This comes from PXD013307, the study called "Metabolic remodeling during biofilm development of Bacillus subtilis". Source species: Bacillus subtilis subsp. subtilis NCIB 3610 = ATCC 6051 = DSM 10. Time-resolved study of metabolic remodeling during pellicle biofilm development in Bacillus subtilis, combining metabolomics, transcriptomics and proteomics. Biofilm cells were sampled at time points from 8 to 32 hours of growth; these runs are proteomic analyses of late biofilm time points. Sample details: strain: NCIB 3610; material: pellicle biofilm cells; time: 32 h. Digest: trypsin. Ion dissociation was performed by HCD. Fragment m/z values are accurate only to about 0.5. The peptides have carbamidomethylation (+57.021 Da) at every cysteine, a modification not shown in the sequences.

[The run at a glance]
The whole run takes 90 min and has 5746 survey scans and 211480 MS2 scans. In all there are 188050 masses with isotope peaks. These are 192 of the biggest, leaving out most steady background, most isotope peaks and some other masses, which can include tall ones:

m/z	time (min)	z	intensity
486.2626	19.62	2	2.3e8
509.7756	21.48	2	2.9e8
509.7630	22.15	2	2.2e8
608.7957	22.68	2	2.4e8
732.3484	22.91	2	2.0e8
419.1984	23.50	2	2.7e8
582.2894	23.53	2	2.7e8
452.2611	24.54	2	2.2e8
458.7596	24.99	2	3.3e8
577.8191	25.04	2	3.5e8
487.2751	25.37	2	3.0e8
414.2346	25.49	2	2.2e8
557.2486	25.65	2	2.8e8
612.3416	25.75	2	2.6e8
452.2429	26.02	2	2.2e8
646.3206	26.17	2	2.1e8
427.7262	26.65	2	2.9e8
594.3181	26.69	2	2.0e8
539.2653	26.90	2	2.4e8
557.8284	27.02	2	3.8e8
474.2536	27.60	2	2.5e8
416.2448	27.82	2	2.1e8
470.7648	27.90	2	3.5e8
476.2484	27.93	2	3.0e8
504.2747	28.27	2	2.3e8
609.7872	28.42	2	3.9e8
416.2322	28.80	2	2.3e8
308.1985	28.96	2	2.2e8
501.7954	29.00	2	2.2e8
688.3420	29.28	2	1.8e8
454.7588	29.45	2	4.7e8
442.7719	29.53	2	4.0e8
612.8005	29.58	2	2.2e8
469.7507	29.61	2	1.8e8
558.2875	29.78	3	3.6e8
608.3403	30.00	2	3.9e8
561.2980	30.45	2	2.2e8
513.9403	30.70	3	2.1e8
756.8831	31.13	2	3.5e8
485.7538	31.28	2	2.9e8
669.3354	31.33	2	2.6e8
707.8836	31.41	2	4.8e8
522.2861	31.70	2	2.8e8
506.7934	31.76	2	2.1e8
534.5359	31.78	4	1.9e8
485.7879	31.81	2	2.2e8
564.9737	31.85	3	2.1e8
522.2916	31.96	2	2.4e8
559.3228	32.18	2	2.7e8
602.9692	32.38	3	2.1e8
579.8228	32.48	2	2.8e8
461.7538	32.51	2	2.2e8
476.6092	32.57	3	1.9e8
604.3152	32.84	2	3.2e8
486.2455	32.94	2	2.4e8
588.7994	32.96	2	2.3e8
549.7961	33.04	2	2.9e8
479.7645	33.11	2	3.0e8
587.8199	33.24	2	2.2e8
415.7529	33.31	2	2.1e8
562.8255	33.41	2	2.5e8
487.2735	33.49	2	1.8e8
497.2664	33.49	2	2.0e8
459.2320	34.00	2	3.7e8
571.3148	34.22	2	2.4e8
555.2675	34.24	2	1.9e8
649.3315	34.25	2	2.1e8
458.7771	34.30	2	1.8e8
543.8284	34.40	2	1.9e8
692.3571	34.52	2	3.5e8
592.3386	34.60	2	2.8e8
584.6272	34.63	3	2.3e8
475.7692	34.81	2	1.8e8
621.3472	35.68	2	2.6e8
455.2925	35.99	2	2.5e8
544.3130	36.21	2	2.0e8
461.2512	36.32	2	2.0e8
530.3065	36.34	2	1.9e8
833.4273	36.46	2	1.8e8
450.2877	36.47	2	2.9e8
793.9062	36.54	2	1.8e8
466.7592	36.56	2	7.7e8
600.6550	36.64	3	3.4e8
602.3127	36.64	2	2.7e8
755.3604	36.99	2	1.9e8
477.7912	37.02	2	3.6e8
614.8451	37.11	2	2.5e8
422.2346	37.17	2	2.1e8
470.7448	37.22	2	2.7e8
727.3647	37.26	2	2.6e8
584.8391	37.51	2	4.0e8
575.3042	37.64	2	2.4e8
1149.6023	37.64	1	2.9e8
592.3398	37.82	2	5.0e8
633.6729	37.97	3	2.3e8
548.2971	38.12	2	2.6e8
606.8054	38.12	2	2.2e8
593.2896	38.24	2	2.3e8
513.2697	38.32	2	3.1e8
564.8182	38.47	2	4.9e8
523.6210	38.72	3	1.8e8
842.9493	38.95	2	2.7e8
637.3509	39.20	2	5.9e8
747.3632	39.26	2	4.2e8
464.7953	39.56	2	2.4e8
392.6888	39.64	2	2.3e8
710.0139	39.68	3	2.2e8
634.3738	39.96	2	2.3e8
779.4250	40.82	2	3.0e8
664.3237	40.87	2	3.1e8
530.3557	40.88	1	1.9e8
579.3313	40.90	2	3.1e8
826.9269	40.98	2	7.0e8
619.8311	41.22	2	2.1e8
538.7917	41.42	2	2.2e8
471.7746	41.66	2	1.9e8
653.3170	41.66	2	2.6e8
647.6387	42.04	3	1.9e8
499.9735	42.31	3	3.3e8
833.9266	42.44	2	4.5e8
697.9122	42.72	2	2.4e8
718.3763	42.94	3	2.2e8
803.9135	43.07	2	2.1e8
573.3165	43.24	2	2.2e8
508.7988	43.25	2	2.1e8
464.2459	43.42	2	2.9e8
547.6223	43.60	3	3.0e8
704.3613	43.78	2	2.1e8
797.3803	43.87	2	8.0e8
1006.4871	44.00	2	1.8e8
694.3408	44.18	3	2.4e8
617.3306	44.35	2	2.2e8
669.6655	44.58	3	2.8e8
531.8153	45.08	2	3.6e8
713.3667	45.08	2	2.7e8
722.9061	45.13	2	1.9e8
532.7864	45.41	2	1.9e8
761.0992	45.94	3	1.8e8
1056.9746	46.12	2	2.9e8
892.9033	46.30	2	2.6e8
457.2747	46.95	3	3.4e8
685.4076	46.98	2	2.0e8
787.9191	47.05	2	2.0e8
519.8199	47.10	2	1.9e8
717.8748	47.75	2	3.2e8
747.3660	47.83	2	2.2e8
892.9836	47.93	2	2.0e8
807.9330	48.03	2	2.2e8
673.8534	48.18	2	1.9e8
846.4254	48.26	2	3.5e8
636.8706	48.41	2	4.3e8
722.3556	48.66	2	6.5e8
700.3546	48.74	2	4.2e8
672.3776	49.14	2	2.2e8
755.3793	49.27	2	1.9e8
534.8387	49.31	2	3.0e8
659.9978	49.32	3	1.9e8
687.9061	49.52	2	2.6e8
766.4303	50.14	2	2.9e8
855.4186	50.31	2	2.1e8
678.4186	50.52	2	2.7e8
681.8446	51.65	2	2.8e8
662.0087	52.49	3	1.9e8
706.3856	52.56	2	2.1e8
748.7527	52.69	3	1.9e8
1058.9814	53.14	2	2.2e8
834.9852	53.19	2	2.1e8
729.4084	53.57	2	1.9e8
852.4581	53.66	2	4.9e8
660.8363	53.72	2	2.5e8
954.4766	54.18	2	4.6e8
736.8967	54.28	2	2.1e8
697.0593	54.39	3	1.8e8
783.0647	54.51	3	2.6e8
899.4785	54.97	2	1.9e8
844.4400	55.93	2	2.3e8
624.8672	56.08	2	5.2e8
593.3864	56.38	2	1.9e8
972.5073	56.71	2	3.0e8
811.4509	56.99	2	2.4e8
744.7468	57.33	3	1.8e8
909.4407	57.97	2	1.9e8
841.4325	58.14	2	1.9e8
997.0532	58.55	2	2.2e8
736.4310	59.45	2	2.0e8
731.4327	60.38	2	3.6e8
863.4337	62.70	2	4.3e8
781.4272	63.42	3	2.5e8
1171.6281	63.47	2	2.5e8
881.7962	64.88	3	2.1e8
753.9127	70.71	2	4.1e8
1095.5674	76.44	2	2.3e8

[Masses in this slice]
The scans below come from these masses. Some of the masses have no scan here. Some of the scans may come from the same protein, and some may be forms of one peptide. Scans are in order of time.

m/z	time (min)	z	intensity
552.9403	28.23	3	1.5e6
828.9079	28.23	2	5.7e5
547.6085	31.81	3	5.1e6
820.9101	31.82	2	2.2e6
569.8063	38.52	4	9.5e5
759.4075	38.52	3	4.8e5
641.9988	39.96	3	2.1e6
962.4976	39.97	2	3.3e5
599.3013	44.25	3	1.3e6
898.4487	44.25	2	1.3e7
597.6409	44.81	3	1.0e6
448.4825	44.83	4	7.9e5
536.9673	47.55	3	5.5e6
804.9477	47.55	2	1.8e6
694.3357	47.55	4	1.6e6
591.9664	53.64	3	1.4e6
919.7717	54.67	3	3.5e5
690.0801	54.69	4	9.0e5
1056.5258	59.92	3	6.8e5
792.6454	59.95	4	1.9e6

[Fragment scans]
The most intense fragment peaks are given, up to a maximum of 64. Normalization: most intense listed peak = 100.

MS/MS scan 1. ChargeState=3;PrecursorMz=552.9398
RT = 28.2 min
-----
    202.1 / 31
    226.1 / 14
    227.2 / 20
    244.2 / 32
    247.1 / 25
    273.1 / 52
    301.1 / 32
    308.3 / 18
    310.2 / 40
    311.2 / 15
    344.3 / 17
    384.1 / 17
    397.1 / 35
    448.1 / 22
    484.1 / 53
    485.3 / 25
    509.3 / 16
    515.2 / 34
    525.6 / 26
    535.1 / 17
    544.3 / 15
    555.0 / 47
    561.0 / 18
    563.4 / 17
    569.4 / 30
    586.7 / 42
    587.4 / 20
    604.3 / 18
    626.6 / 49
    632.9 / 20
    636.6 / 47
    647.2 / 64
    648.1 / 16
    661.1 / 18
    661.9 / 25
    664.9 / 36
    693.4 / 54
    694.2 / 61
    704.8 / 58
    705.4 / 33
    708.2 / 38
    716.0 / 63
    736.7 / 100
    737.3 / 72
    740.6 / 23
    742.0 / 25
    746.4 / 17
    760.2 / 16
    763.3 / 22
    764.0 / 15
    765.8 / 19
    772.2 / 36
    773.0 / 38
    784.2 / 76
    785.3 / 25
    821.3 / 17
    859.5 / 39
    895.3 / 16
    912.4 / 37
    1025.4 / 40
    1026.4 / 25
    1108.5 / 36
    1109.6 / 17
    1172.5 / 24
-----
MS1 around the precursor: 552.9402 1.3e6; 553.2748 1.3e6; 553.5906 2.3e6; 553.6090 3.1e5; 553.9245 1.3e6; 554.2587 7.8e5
Best candidate: LASGGVM[+15.9949]LQHYSSYK (prob. 99%)
Labelled peaks:
y2: 310.2
y3: 397.1
y4: 484.1
y14+++: 515.2
y9++: 586.7
b11++: 587.4
y10++: 636.6
y5: 647.2
y5 M+1: 648.1
y11++: 664.9
y12++: 693.4
y13++: 736.7
y14-H2O++: 763.3
y14++: 772.2
y6: 784.2
y6 M+1: 785.3
y7-NH3: 895.3
y7: 912.4
y8: 1025.4
y8 M+1: 1026.4
y9: 1172.5

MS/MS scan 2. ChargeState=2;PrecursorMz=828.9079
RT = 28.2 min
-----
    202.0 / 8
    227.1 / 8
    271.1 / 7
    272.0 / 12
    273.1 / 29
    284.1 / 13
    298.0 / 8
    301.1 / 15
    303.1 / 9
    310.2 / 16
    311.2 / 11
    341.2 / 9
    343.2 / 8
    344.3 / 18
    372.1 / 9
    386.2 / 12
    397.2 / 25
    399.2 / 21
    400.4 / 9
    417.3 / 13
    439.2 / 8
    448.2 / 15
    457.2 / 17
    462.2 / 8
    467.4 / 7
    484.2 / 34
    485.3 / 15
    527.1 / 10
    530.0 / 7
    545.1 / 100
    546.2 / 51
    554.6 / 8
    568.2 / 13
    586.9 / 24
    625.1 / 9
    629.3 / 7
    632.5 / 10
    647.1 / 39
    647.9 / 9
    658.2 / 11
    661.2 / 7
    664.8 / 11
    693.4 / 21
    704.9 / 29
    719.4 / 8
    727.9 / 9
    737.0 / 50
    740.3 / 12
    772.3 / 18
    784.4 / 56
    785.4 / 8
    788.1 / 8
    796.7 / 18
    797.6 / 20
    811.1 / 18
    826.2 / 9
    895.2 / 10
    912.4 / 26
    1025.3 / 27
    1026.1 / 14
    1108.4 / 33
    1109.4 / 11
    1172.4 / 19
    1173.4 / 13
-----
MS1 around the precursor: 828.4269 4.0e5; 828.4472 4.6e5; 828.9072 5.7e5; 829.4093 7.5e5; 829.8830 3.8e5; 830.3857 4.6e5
Same neutral mass as scan 1, at another charge and at about the same time. The peaks in common include scan 1's y6, y7, y9, y9++, y11++, y12++, y13++ and y14++.
Best candidate: LASGGVM[+15.9949]LQHYSSYK (prob. 99%)
Labelled peaks:
b3: 272.0
a4: 301.1
y2: 310.2
b5: 386.2
y3: 397.2
a6: 457.2
y4: 484.2
b6: 485.3
y9++: 586.9
y5-H2O: 629.3
y5: 647.1
y5 M+1: 647.9
y11++: 664.8
y12++: 693.4
y13++: 737.0
y14++: 772.3
y6: 784.4
y6 M+1: 785.4
y7: 912.4
y9: 1172.4

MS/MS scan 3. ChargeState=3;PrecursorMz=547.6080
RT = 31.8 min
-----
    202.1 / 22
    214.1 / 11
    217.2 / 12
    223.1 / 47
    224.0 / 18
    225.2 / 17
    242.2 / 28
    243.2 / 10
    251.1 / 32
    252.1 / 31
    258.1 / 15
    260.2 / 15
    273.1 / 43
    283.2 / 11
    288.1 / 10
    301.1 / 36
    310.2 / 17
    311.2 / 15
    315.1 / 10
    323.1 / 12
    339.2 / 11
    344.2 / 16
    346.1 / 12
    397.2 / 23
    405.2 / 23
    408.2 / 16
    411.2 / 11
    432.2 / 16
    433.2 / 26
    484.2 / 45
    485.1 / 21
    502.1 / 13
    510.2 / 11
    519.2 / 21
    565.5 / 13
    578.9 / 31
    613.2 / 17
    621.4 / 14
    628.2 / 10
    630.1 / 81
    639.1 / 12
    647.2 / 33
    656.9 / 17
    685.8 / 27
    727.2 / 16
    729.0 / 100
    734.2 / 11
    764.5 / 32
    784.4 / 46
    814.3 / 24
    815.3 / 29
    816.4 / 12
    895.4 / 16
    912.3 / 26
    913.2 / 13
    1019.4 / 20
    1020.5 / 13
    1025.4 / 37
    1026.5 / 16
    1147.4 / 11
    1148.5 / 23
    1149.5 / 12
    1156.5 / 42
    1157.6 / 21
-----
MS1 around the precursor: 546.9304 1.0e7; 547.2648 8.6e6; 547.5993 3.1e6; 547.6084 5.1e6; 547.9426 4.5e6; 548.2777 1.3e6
Against scan 1, the neutral mass is about 16.00 Da lighter. Recurring here: scan 1's y2, y3, y4, y5, y6, y7 and y8. Moved by the same mass, divided by the ion's charge: scan 1's y9 to 1156.5, y9++ to 578.9, y10++ to 628.2, y11++ to 656.9, y12++ to 685.8.
Best candidate: LASGGVMLQHYSSYK (prob. 99%)
Labelled peaks:
y2: 310.2
y3: 397.2
y4: 484.2
y9++: 578.9
y10++: 628.2
y5: 647.2
y11++: 656.9
y12++: 685.8
y13++: 729.0
y14++: 764.5
y6: 784.4
y7: 912.3
y7 M+1: 913.2
y8: 1025.4
y8 M+1: 1026.5
y9: 1156.5

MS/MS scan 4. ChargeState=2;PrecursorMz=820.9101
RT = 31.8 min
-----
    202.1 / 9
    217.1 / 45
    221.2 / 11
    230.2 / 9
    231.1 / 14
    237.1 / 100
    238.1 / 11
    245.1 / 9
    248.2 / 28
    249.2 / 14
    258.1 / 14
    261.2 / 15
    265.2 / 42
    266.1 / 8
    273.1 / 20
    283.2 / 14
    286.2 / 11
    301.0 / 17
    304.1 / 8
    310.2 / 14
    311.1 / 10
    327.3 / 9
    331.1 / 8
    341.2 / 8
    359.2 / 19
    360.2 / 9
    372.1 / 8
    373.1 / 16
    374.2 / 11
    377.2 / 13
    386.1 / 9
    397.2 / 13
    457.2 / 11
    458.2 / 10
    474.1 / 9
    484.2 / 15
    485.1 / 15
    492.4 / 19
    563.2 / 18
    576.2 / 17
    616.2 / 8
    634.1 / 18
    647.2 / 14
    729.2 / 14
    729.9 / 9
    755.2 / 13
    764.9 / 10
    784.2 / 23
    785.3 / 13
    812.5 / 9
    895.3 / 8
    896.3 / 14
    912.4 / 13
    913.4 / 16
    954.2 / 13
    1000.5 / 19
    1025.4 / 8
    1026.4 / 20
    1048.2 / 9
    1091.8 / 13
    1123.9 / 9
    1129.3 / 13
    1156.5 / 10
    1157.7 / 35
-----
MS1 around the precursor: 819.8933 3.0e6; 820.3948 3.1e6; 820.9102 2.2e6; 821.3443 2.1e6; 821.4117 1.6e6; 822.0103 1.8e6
The same neutral mass as scan 3, at another charge and at about the same time. Recurring here: scan 3's y2, y3, y4, y5, y6, y7, y8 and y9.
Best candidate: LASGGVMLQHYSSYK (prob. 99%)
Labelled peaks:
y2: 310.2
b5: 386.1
y3: 397.2
y4: 484.2
b6: 485.1
b7: 616.2
y5: 647.2
y6: 784.2
y6 M+1: 785.3
y7-NH3: 895.3
y7: 912.4
y8: 1025.4
y9: 1156.5
b11: 1157.7

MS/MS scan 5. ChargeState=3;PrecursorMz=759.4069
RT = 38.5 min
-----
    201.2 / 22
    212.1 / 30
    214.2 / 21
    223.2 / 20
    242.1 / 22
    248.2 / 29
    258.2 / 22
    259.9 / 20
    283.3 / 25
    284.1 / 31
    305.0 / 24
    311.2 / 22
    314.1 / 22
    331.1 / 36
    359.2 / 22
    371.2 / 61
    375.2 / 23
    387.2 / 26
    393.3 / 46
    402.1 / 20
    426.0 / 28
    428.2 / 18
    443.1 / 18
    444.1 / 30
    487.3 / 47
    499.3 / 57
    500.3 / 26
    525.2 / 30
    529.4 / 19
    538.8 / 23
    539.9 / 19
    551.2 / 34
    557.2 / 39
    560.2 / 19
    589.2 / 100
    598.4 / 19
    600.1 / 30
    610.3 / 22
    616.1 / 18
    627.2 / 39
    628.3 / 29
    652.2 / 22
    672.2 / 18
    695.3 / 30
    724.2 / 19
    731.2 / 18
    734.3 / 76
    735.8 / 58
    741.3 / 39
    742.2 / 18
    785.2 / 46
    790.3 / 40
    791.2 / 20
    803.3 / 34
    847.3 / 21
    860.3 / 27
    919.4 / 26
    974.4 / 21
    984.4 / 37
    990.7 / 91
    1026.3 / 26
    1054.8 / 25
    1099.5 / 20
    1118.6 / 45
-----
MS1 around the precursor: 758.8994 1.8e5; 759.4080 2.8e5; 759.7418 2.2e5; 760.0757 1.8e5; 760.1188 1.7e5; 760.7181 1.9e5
Best candidate: APGGFQLSTDALQAEYKKPVR (prob. 99%)
Labelled peaks:
y3: 371.2
a5: 402.1
y4: 499.3
y4 M+1: 500.3
y5-NH3 or y16-H2O+++: 610.3
y5: 627.2
y11++: 652.2
y20+++: 735.8
y6: 790.3
y6 M+1: 791.2
y14++: 803.3
y15++: 860.3
y7: 919.4
b10: 974.4
y8: 990.7
y18++: 1026.3
y19++: 1054.8
y9: 1118.6

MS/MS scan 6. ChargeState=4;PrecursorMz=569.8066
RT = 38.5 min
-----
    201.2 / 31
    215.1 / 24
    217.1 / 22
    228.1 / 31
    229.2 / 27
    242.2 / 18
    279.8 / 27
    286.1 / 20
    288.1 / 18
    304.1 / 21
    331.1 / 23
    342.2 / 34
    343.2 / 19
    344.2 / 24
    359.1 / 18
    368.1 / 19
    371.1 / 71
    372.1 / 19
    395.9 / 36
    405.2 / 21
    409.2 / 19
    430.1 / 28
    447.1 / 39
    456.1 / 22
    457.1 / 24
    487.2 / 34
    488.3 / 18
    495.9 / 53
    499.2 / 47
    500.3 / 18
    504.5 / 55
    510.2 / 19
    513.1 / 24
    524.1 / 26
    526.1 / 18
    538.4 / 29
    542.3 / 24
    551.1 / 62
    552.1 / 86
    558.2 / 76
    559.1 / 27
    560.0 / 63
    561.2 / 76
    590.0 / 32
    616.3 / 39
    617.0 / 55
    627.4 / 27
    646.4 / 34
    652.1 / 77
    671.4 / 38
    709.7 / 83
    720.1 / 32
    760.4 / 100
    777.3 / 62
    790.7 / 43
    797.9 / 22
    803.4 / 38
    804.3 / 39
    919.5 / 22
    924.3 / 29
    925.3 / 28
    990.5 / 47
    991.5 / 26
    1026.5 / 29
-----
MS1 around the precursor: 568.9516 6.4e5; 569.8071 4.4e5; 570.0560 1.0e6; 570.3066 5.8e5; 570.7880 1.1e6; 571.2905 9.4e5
The same neutral mass as scan 5, at another charge and at about the same time. Recurring here: scan 5's y3, y4, y5, y7, y8, y11++, y14++ and y18++.
Best candidate: APGGFQLSTDALQAEYKKPVR (prob. 99%)
Labelled peaks:
y3: 371.1
y3 M+1: 372.1
y6++: 395.9
b5: 430.1
y8++: 495.9
y4: 499.2
y4 M+1: 500.3
b6: 558.2
b6 M+1: 559.1
y10++: 616.3
y5: 627.4
y11++: 652.1
b7: 671.4
y12++: 709.7
y13++: 760.4
y14++: 803.4
y7: 919.5
y16++: 924.3
y8: 990.5
y8 M+1: 991.5
y18++: 1026.5

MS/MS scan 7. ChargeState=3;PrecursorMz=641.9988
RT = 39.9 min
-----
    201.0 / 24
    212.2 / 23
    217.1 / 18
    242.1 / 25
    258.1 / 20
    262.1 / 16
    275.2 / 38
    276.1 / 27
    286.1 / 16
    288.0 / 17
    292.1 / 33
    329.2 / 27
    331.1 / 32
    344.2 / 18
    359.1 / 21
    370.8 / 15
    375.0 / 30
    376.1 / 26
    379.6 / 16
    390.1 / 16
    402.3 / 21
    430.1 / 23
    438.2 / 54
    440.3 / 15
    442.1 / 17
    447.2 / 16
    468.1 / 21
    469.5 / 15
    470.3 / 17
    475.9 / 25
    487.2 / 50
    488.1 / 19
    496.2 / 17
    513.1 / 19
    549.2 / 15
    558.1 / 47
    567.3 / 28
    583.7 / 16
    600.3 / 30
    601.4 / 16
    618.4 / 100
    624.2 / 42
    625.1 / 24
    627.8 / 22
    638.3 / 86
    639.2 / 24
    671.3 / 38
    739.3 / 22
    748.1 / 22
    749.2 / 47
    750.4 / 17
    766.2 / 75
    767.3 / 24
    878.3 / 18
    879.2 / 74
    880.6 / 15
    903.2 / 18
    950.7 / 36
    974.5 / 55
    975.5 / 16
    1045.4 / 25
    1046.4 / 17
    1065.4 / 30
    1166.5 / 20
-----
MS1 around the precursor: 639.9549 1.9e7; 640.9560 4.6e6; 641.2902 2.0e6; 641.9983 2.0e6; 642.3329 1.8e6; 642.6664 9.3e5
Compared with scan 6, the neutral mass is about 352.22 Da lighter. Recurring here: scan 6's b5, b6 and b7. Moved by the same mass, divided by the ion's charge: scan 6's y5 to 275.2 (y2 here), y7 to 567.3 (y4 here), y8 to 638.3 (y5 here), y10++ to 440.3 (y7++ here), y11++ to 475.9 (y8++ here).
Best candidate: APGGFQLSTDALQAEYKK (prob. 99%)
Labelled peaks:
y2-NH3: 258.1
y2: 275.2
b5: 430.1
y3: 438.2
y7++: 440.3
y8++: 475.9
y4-H2O: 549.2
b6: 558.1
y4: 567.3
y10++: 583.7
y17+++ or y11-H2O++: 618.4
y11++: 627.8
y5: 638.3
y5 M+1: 639.2
b7: 671.3
y13++: 748.1
y6: 766.2
y6 M+1: 767.3
y16++: 878.3
y7: 879.2
y8: 950.7
b10: 974.5
b10 M+1: 975.5
b11: 1045.4
b11 M+1: 1046.4
y9: 1065.4
y10: 1166.5

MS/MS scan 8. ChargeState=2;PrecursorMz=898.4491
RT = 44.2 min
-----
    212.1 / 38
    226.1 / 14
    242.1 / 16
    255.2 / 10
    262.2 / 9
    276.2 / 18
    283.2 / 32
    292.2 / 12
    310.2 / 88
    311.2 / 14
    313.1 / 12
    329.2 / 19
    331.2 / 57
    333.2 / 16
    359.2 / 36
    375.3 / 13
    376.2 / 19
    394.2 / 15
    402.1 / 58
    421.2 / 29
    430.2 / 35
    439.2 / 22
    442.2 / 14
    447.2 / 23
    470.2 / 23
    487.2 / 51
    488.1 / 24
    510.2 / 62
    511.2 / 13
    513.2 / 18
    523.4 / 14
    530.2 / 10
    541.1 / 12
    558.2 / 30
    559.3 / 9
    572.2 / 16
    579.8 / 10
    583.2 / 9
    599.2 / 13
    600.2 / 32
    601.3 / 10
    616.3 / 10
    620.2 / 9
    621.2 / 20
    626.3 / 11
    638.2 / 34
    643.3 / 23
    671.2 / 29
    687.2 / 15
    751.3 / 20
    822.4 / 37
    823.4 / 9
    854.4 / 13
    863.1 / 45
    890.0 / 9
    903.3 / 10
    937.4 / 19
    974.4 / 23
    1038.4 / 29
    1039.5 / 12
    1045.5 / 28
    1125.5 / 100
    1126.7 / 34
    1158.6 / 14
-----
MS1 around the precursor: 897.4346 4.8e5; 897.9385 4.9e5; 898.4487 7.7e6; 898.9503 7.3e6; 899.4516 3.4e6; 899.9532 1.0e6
Against scan 7, this peptide measures about 128.09 Da lighter. Shared peaks include that scan's b5, b6, b7, b10 and b11. Moved by the same mass: that scan's y3 to 310.2 (y2 here), y4 to 439.2 (y3 here), y5 to 510.2 (y4 here), y6 to 638.2 (y5 here), y7 to 751.3 (y6 here).
Best candidate: APGGFQLSTDALQAEYK (prob. 99%)
Labelled peaks:
b3: 226.1
a4: 255.2
b4: 283.2
y2-H2O: 292.2
y2: 310.2
a5: 402.1
b5: 430.2
y3: 439.2
y4: 510.2
y4 M+1: 511.2
a6: 530.2
b6-NH3: 541.1
b6: 558.2
b6 M+1: 559.3
y5-H2O: 620.2
y5-NH3: 621.2
y5: 638.2
a7: 643.3
b7: 671.2
y6: 751.3
y7: 822.4
y7 M+1: 823.4
y16++: 863.1
y8: 937.4
b10: 974.4
y9: 1038.4
y9 M+1: 1039.5
b11: 1045.5
y10: 1125.5
y10 M+1: 1126.7
b12: 1158.6

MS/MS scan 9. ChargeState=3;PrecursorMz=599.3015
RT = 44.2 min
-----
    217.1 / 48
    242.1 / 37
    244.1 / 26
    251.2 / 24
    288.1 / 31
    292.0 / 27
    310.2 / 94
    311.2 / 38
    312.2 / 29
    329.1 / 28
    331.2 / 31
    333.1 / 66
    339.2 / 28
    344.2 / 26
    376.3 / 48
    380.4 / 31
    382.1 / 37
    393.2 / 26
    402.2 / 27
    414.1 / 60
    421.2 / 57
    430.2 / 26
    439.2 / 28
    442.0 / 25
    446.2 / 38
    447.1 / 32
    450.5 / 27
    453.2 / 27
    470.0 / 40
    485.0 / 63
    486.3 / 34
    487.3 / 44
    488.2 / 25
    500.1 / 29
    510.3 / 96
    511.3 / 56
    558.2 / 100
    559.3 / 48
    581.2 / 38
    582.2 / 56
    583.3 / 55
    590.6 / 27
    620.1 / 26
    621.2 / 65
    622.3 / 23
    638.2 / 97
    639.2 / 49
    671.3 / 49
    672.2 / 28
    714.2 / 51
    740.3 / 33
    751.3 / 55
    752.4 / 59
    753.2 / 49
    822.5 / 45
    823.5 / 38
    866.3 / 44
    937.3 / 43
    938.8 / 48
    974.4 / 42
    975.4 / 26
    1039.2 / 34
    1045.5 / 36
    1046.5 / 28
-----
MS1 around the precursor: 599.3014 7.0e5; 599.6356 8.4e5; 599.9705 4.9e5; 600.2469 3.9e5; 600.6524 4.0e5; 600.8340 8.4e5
Same neutral mass as scan 8, in a different charge state and at about the same time. Shared peaks include scan 8's b11, y2, y3, y4, y5, y6, y7 and y8.
Best candidate: APGGFQLSTDALQAEYK (prob. 99%)
Labelled peaks:
y2-H2O: 292.0
y2: 310.2
a5: 402.2
b5 or b9++: 430.2
y3: 439.2
y4: 510.3
b6: 558.2
b6 M+1: 559.3
y11++ or y5-H2O: 620.1
y5: 638.2
y5 M+1: 639.2
b7: 671.3
b7 M+1: 672.2
y6: 751.3
y7: 822.5
y8: 937.3
b10: 974.4
b10 M+1: 975.4
b11: 1045.5
b11 M+1: 1046.5

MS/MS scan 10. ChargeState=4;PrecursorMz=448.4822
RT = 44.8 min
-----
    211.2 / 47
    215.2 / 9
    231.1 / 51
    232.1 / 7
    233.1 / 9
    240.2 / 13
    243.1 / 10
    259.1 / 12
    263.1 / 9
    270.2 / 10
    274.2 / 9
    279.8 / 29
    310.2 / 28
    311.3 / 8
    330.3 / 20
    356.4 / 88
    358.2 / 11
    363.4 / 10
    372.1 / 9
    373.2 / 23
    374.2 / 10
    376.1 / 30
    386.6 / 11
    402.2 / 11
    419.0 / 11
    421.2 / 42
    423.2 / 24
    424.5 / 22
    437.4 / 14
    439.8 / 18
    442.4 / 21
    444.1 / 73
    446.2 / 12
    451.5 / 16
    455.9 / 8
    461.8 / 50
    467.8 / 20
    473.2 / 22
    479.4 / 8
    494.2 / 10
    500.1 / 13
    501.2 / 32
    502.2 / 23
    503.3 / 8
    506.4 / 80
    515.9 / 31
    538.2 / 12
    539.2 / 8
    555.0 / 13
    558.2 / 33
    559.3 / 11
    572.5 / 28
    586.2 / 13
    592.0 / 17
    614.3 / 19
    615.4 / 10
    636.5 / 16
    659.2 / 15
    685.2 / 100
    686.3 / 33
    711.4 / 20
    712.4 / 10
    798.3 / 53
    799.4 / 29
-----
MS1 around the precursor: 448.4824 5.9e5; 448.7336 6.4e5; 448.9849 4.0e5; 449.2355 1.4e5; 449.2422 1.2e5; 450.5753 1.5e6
Best candidate: QFDEKLEELTHFVR (prob. 99%)
Labelled peaks:
y3++: 211.2
b2-NH3: 259.1
y2: 274.2
b3-H2O: 373.2
y3: 421.2
prec-H2O++++: 444.1
y7++: 451.5
y8++: 515.9
y4: 558.2
y4 M+1: 559.3
y9++: 572.5
y10++: 636.5
y5: 659.2

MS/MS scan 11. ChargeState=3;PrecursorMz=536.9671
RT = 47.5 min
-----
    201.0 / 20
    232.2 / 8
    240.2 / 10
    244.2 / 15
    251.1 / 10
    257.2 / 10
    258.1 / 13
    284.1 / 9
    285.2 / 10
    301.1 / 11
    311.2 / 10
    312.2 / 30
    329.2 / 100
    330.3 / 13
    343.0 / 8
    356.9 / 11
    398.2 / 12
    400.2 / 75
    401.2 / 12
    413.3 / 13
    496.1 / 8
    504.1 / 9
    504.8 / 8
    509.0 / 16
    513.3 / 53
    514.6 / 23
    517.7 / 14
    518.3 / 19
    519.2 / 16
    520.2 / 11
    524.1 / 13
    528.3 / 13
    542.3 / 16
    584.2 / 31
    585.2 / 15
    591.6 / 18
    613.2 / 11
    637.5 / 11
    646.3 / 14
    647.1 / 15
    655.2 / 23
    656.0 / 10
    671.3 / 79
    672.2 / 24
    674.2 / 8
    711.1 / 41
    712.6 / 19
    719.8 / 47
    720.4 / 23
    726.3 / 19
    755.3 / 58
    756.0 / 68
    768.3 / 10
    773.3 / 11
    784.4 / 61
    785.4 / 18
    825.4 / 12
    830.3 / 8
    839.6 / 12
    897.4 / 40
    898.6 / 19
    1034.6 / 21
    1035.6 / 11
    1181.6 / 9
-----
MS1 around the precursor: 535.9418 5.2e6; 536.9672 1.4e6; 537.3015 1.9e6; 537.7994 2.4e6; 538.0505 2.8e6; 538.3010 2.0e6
Best candidate: VAEQFHLLSALAPGR (prob. 99%)
Labelled peaks:
y2: 232.2
y5++: 257.2
y3-H2O: 311.2
y3: 329.2
b6++: 356.9
y4: 400.2
y4 M+1: 401.2
b7++: 413.3
y5: 513.3
y10++: 518.3
y6: 584.2
y6 M+1: 585.2
y11++: 591.6
y7: 671.3
y7 M+1: 672.2
y13++: 719.8
y14++: 755.3
y8: 784.4
y8 M+1: 785.4
b7: 825.4
y9: 897.4
y9 M+1: 898.6
y10: 1034.6
y10 M+1: 1035.6
y11: 1181.6

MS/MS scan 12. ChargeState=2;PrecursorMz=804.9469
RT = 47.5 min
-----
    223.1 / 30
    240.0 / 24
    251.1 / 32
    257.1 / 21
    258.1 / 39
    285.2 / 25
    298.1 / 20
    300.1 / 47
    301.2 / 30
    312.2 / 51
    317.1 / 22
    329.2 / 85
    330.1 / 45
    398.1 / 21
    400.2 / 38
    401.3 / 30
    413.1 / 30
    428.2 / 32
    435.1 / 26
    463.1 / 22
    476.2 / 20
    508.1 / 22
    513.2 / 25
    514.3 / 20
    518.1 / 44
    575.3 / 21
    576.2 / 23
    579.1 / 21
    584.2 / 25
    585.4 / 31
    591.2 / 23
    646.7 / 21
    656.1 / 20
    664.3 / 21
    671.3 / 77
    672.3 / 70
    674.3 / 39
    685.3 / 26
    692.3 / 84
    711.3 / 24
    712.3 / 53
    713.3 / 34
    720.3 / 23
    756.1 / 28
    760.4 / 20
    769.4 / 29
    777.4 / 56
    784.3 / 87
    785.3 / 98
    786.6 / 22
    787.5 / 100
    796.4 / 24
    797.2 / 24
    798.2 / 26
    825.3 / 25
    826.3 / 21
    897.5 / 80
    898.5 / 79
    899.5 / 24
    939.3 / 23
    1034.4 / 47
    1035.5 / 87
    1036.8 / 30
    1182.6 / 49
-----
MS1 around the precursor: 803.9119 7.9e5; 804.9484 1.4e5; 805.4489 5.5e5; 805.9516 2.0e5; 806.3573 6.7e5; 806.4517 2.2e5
Same neutral mass as scan 11, at another charge and at about the same time. The peaks in common include that scan's y5, y6, y7, y8, y9, y10, y10++ and y11++.
Best candidate: VAEQFHLLSALAPGR (prob. 99%)
Labelled peaks:
b3: 300.1
y3: 329.2
y4: 400.2
b7++: 413.1
b4: 428.2
y5: 513.2
y10++: 518.1
b5: 575.3
y6: 584.2
y11++: 591.2
y7: 671.3
b6: 712.3
y8: 784.3
b7: 825.3
y9: 897.5
y10: 1034.4

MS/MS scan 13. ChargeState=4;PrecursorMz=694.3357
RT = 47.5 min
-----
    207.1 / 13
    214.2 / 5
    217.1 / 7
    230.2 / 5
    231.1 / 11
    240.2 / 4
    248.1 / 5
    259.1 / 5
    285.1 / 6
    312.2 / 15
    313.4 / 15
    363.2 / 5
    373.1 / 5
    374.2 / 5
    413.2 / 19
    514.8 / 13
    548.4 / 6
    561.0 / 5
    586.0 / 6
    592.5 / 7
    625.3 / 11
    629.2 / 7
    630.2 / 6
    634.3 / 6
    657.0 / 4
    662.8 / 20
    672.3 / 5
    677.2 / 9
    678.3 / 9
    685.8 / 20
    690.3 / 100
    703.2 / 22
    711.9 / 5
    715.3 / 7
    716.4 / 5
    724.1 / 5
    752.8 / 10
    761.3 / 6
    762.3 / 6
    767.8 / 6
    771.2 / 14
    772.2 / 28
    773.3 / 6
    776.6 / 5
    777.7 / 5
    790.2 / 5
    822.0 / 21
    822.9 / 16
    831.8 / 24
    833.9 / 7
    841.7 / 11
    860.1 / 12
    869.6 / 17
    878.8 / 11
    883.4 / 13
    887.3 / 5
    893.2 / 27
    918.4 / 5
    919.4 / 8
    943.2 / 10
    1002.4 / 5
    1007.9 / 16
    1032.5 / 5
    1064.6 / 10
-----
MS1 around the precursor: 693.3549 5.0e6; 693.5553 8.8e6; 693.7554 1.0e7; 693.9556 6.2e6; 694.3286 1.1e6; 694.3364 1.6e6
Compared with scan 10, this peptide measures about 983.41 Da heavier. Moved by the same mass, divided by the ion's charge: that scan's y3++ to 703.2 (y11++ here), y7++ to 943.2 (y15++ here), y8++ to 1007.9 (y16++ here).
Best candidate: QFDEKLEELTHFVRDDFPDTHR (prob. 99%)
Labelled peaks:
y3++: 207.1
a2: 248.1
b2-NH3: 259.1
y2: 312.2
a3: 363.2
b3-H2O: 373.1
y3: 413.2
y12+++: 514.8
y5: 625.3
b11++: 685.8
y11++: 703.2
b6: 761.3
y12++: 771.2
y13++ or b20+++: 822.0
y7: 887.3
y15++: 943.2
y16++: 1007.9

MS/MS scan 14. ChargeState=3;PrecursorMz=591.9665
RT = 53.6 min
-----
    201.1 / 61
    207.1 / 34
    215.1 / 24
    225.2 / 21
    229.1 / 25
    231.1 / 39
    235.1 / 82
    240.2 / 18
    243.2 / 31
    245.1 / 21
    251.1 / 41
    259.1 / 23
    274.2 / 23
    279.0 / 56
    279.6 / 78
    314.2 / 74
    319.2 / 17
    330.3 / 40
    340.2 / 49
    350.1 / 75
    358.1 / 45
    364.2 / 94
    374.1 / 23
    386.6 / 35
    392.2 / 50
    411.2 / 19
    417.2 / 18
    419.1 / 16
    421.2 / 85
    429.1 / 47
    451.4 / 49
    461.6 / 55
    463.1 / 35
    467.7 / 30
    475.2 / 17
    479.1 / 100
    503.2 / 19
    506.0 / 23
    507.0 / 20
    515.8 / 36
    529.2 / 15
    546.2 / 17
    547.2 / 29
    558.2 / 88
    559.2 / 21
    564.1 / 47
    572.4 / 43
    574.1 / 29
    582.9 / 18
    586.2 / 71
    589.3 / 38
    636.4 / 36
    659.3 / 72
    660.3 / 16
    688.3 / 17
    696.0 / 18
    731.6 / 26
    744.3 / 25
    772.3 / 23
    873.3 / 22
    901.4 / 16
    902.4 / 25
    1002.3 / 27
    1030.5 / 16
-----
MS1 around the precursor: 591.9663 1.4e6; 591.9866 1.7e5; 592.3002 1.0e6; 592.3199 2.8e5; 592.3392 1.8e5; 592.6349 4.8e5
Compared with scan 10, the neutral mass is about 17.02 Da lighter. Recurring here: that scan's y2, y3, y4, y5, y7++, y8++, y9++ and y10++.
Best candidate: [-17.0265]-QFDEKLEELTHFVR (prob. 99%)
Labelled peaks:
a2: 231.1
b2: 259.1
y2: 274.2
y5++: 330.3
b3: 374.1
y3: 421.2
y7++: 451.4
y11+++: 467.7
b4: 503.2
y12+++: 506.0
y8++: 515.8
y4: 558.2
y4 M+1: 559.2
y9++: 572.4
prec-H2O+++: 586.2
y10++: 636.4
y5: 659.3
y5 M+1: 660.3
b6: 744.3
y6: 772.3
b7: 873.3
y7: 901.4
b8: 1002.3
y8: 1030.5

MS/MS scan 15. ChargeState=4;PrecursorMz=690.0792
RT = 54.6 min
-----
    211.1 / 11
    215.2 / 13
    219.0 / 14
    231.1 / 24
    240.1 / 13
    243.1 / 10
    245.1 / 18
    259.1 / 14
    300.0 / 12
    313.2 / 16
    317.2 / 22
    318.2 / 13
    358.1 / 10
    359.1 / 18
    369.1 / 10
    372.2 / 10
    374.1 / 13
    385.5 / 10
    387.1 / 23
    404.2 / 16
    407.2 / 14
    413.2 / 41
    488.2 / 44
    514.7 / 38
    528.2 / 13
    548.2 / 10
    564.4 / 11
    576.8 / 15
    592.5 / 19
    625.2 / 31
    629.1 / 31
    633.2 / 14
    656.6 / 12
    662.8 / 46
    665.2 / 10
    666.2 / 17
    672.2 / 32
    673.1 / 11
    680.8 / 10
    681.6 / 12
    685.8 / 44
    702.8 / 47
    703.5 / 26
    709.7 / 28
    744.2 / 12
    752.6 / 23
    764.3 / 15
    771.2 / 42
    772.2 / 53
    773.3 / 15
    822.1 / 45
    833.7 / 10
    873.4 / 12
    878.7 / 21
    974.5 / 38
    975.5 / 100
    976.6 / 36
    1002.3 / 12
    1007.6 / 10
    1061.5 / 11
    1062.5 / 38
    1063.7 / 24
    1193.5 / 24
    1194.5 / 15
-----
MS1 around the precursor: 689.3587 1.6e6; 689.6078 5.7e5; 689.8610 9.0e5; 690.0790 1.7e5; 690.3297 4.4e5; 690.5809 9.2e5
Compared with scan 13, this peptide measures about 17.03 Da lighter. The peaks in common include scan 13's y3, y5, y11++, y12++, y12+++ and y16++. Shifted by that mass: scan 13's b6 to 744.2.
Best candidate: [-17.0265]-QFDEKLEELTHFVRDDFPDTHR (prob. 99%)
Labelled peaks:
a2: 231.1
b2: 259.1
y5++: 313.2
b3: 374.1
y3: 413.2
y12+++: 514.7
y4: 528.2
y5: 625.2
y15+++ or y10++: 629.1
b16+++: 662.8
y16+++: 672.2
prec-H2O++++: 685.8
y11++: 702.8
y17+++: 709.7
b6: 744.2
y18+++: 752.6
y12++: 771.2
y6: 772.2
y6 M+1: 773.3
y13++: 822.1
b7: 873.4
y14++ or b14++: 878.7
y8 or b8: 1002.3
y16++: 1007.6

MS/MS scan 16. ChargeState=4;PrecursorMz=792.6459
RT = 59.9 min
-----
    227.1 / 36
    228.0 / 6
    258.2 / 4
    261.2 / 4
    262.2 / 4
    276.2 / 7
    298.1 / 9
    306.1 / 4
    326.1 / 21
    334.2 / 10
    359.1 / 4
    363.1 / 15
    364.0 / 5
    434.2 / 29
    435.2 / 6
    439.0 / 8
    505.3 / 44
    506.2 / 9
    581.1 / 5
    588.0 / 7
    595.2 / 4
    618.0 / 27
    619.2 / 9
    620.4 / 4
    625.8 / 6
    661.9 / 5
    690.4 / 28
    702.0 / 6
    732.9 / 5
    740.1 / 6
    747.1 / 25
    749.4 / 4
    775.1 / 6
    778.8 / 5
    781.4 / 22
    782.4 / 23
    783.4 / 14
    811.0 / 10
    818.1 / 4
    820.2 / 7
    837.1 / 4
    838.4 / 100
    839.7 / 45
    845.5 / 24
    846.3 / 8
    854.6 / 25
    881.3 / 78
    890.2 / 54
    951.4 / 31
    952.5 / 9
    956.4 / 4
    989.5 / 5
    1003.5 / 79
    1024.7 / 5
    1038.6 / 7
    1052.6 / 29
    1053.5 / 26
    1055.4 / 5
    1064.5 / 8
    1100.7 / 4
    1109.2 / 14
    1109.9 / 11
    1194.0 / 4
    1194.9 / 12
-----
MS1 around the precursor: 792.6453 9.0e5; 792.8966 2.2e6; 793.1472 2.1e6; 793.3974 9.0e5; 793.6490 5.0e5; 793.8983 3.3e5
Best candidate: FWVAEHHNNDEIAGSAPEVLLGYLAASTR (prob. 99%)
Labelled peaks:
y2-H2O: 258.2
y2: 276.2
a2: 306.1
b2: 334.2
y3: 363.1
y3 M+1: 364.0
y4: 434.2
y4 M+1: 435.2
y5: 505.3
y5 M+1: 506.2
b10++: 625.8
b11++: 690.4
b12++: 747.1
y7: 781.4
b13++: 782.4
b14++: 811.0
y8: 838.4
b15-H2O++: 845.5
b15++: 854.6
b16++: 890.2
y9: 951.4
y9 M+1: 952.5
b19++: 1052.6
y10: 1064.5
b20++: 1109.2
b22++: 1194.0

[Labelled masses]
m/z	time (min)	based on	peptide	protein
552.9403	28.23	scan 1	LASGGVM[+15.9949]LQHYSSYK	cmoO
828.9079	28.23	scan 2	LASGGVM[+15.9949]LQHYSSYK	cmoO
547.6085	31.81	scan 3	LASGGVMLQHYSSYK	cmoO
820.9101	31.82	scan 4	LASGGVMLQHYSSYK	cmoO
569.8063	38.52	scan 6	APGGFQLSTDALQAEYKKPVR	cmoO
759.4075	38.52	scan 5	APGGFQLSTDALQAEYKKPVR	cmoO
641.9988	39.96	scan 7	APGGFQLSTDALQAEYKK	cmoO
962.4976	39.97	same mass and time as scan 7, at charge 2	APGGFQLSTDALQAEYKK	cmoO
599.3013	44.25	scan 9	APGGFQLSTDALQAEYK	cmoO
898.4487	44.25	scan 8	APGGFQLSTDALQAEYK	cmoO
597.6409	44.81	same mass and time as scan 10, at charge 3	QFDEKLEELTHFVR	cmoO
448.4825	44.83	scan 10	QFDEKLEELTHFVR	cmoO
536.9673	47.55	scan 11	VAEQFHLLSALAPGR	cmoO
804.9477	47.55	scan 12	VAEQFHLLSALAPGR	cmoO
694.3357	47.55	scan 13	QFDEKLEELTHFVRDDFPDTHR	cmoO
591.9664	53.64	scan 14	[-17.0265]-QFDEKLEELTHFVR	cmoO
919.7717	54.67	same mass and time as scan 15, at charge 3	[-17.0265]-QFDEKLEELTHFVRDDFPDTHR	cmoO
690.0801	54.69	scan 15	[-17.0265]-QFDEKLEELTHFVRDDFPDTHR	cmoO
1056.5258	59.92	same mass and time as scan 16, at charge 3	FWVAEHHNNDEIAGSAPEVLLGYLAASTR	cmoO
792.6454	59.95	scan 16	FWVAEHHNNDEIAGSAPEVLLGYLAASTR	cmoO

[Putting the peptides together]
- Scans 1, 2, 3, 4, 5, 6, 7, 8, 9, 10, 11, 12, 13, 14, 15 and 16: 8 peptides of N-acetyl-S-alkylcysteine monooxygenase (cmoO, O34846). These scans cover residues 40-68, 72-101 and 109-151 of its 334 residues.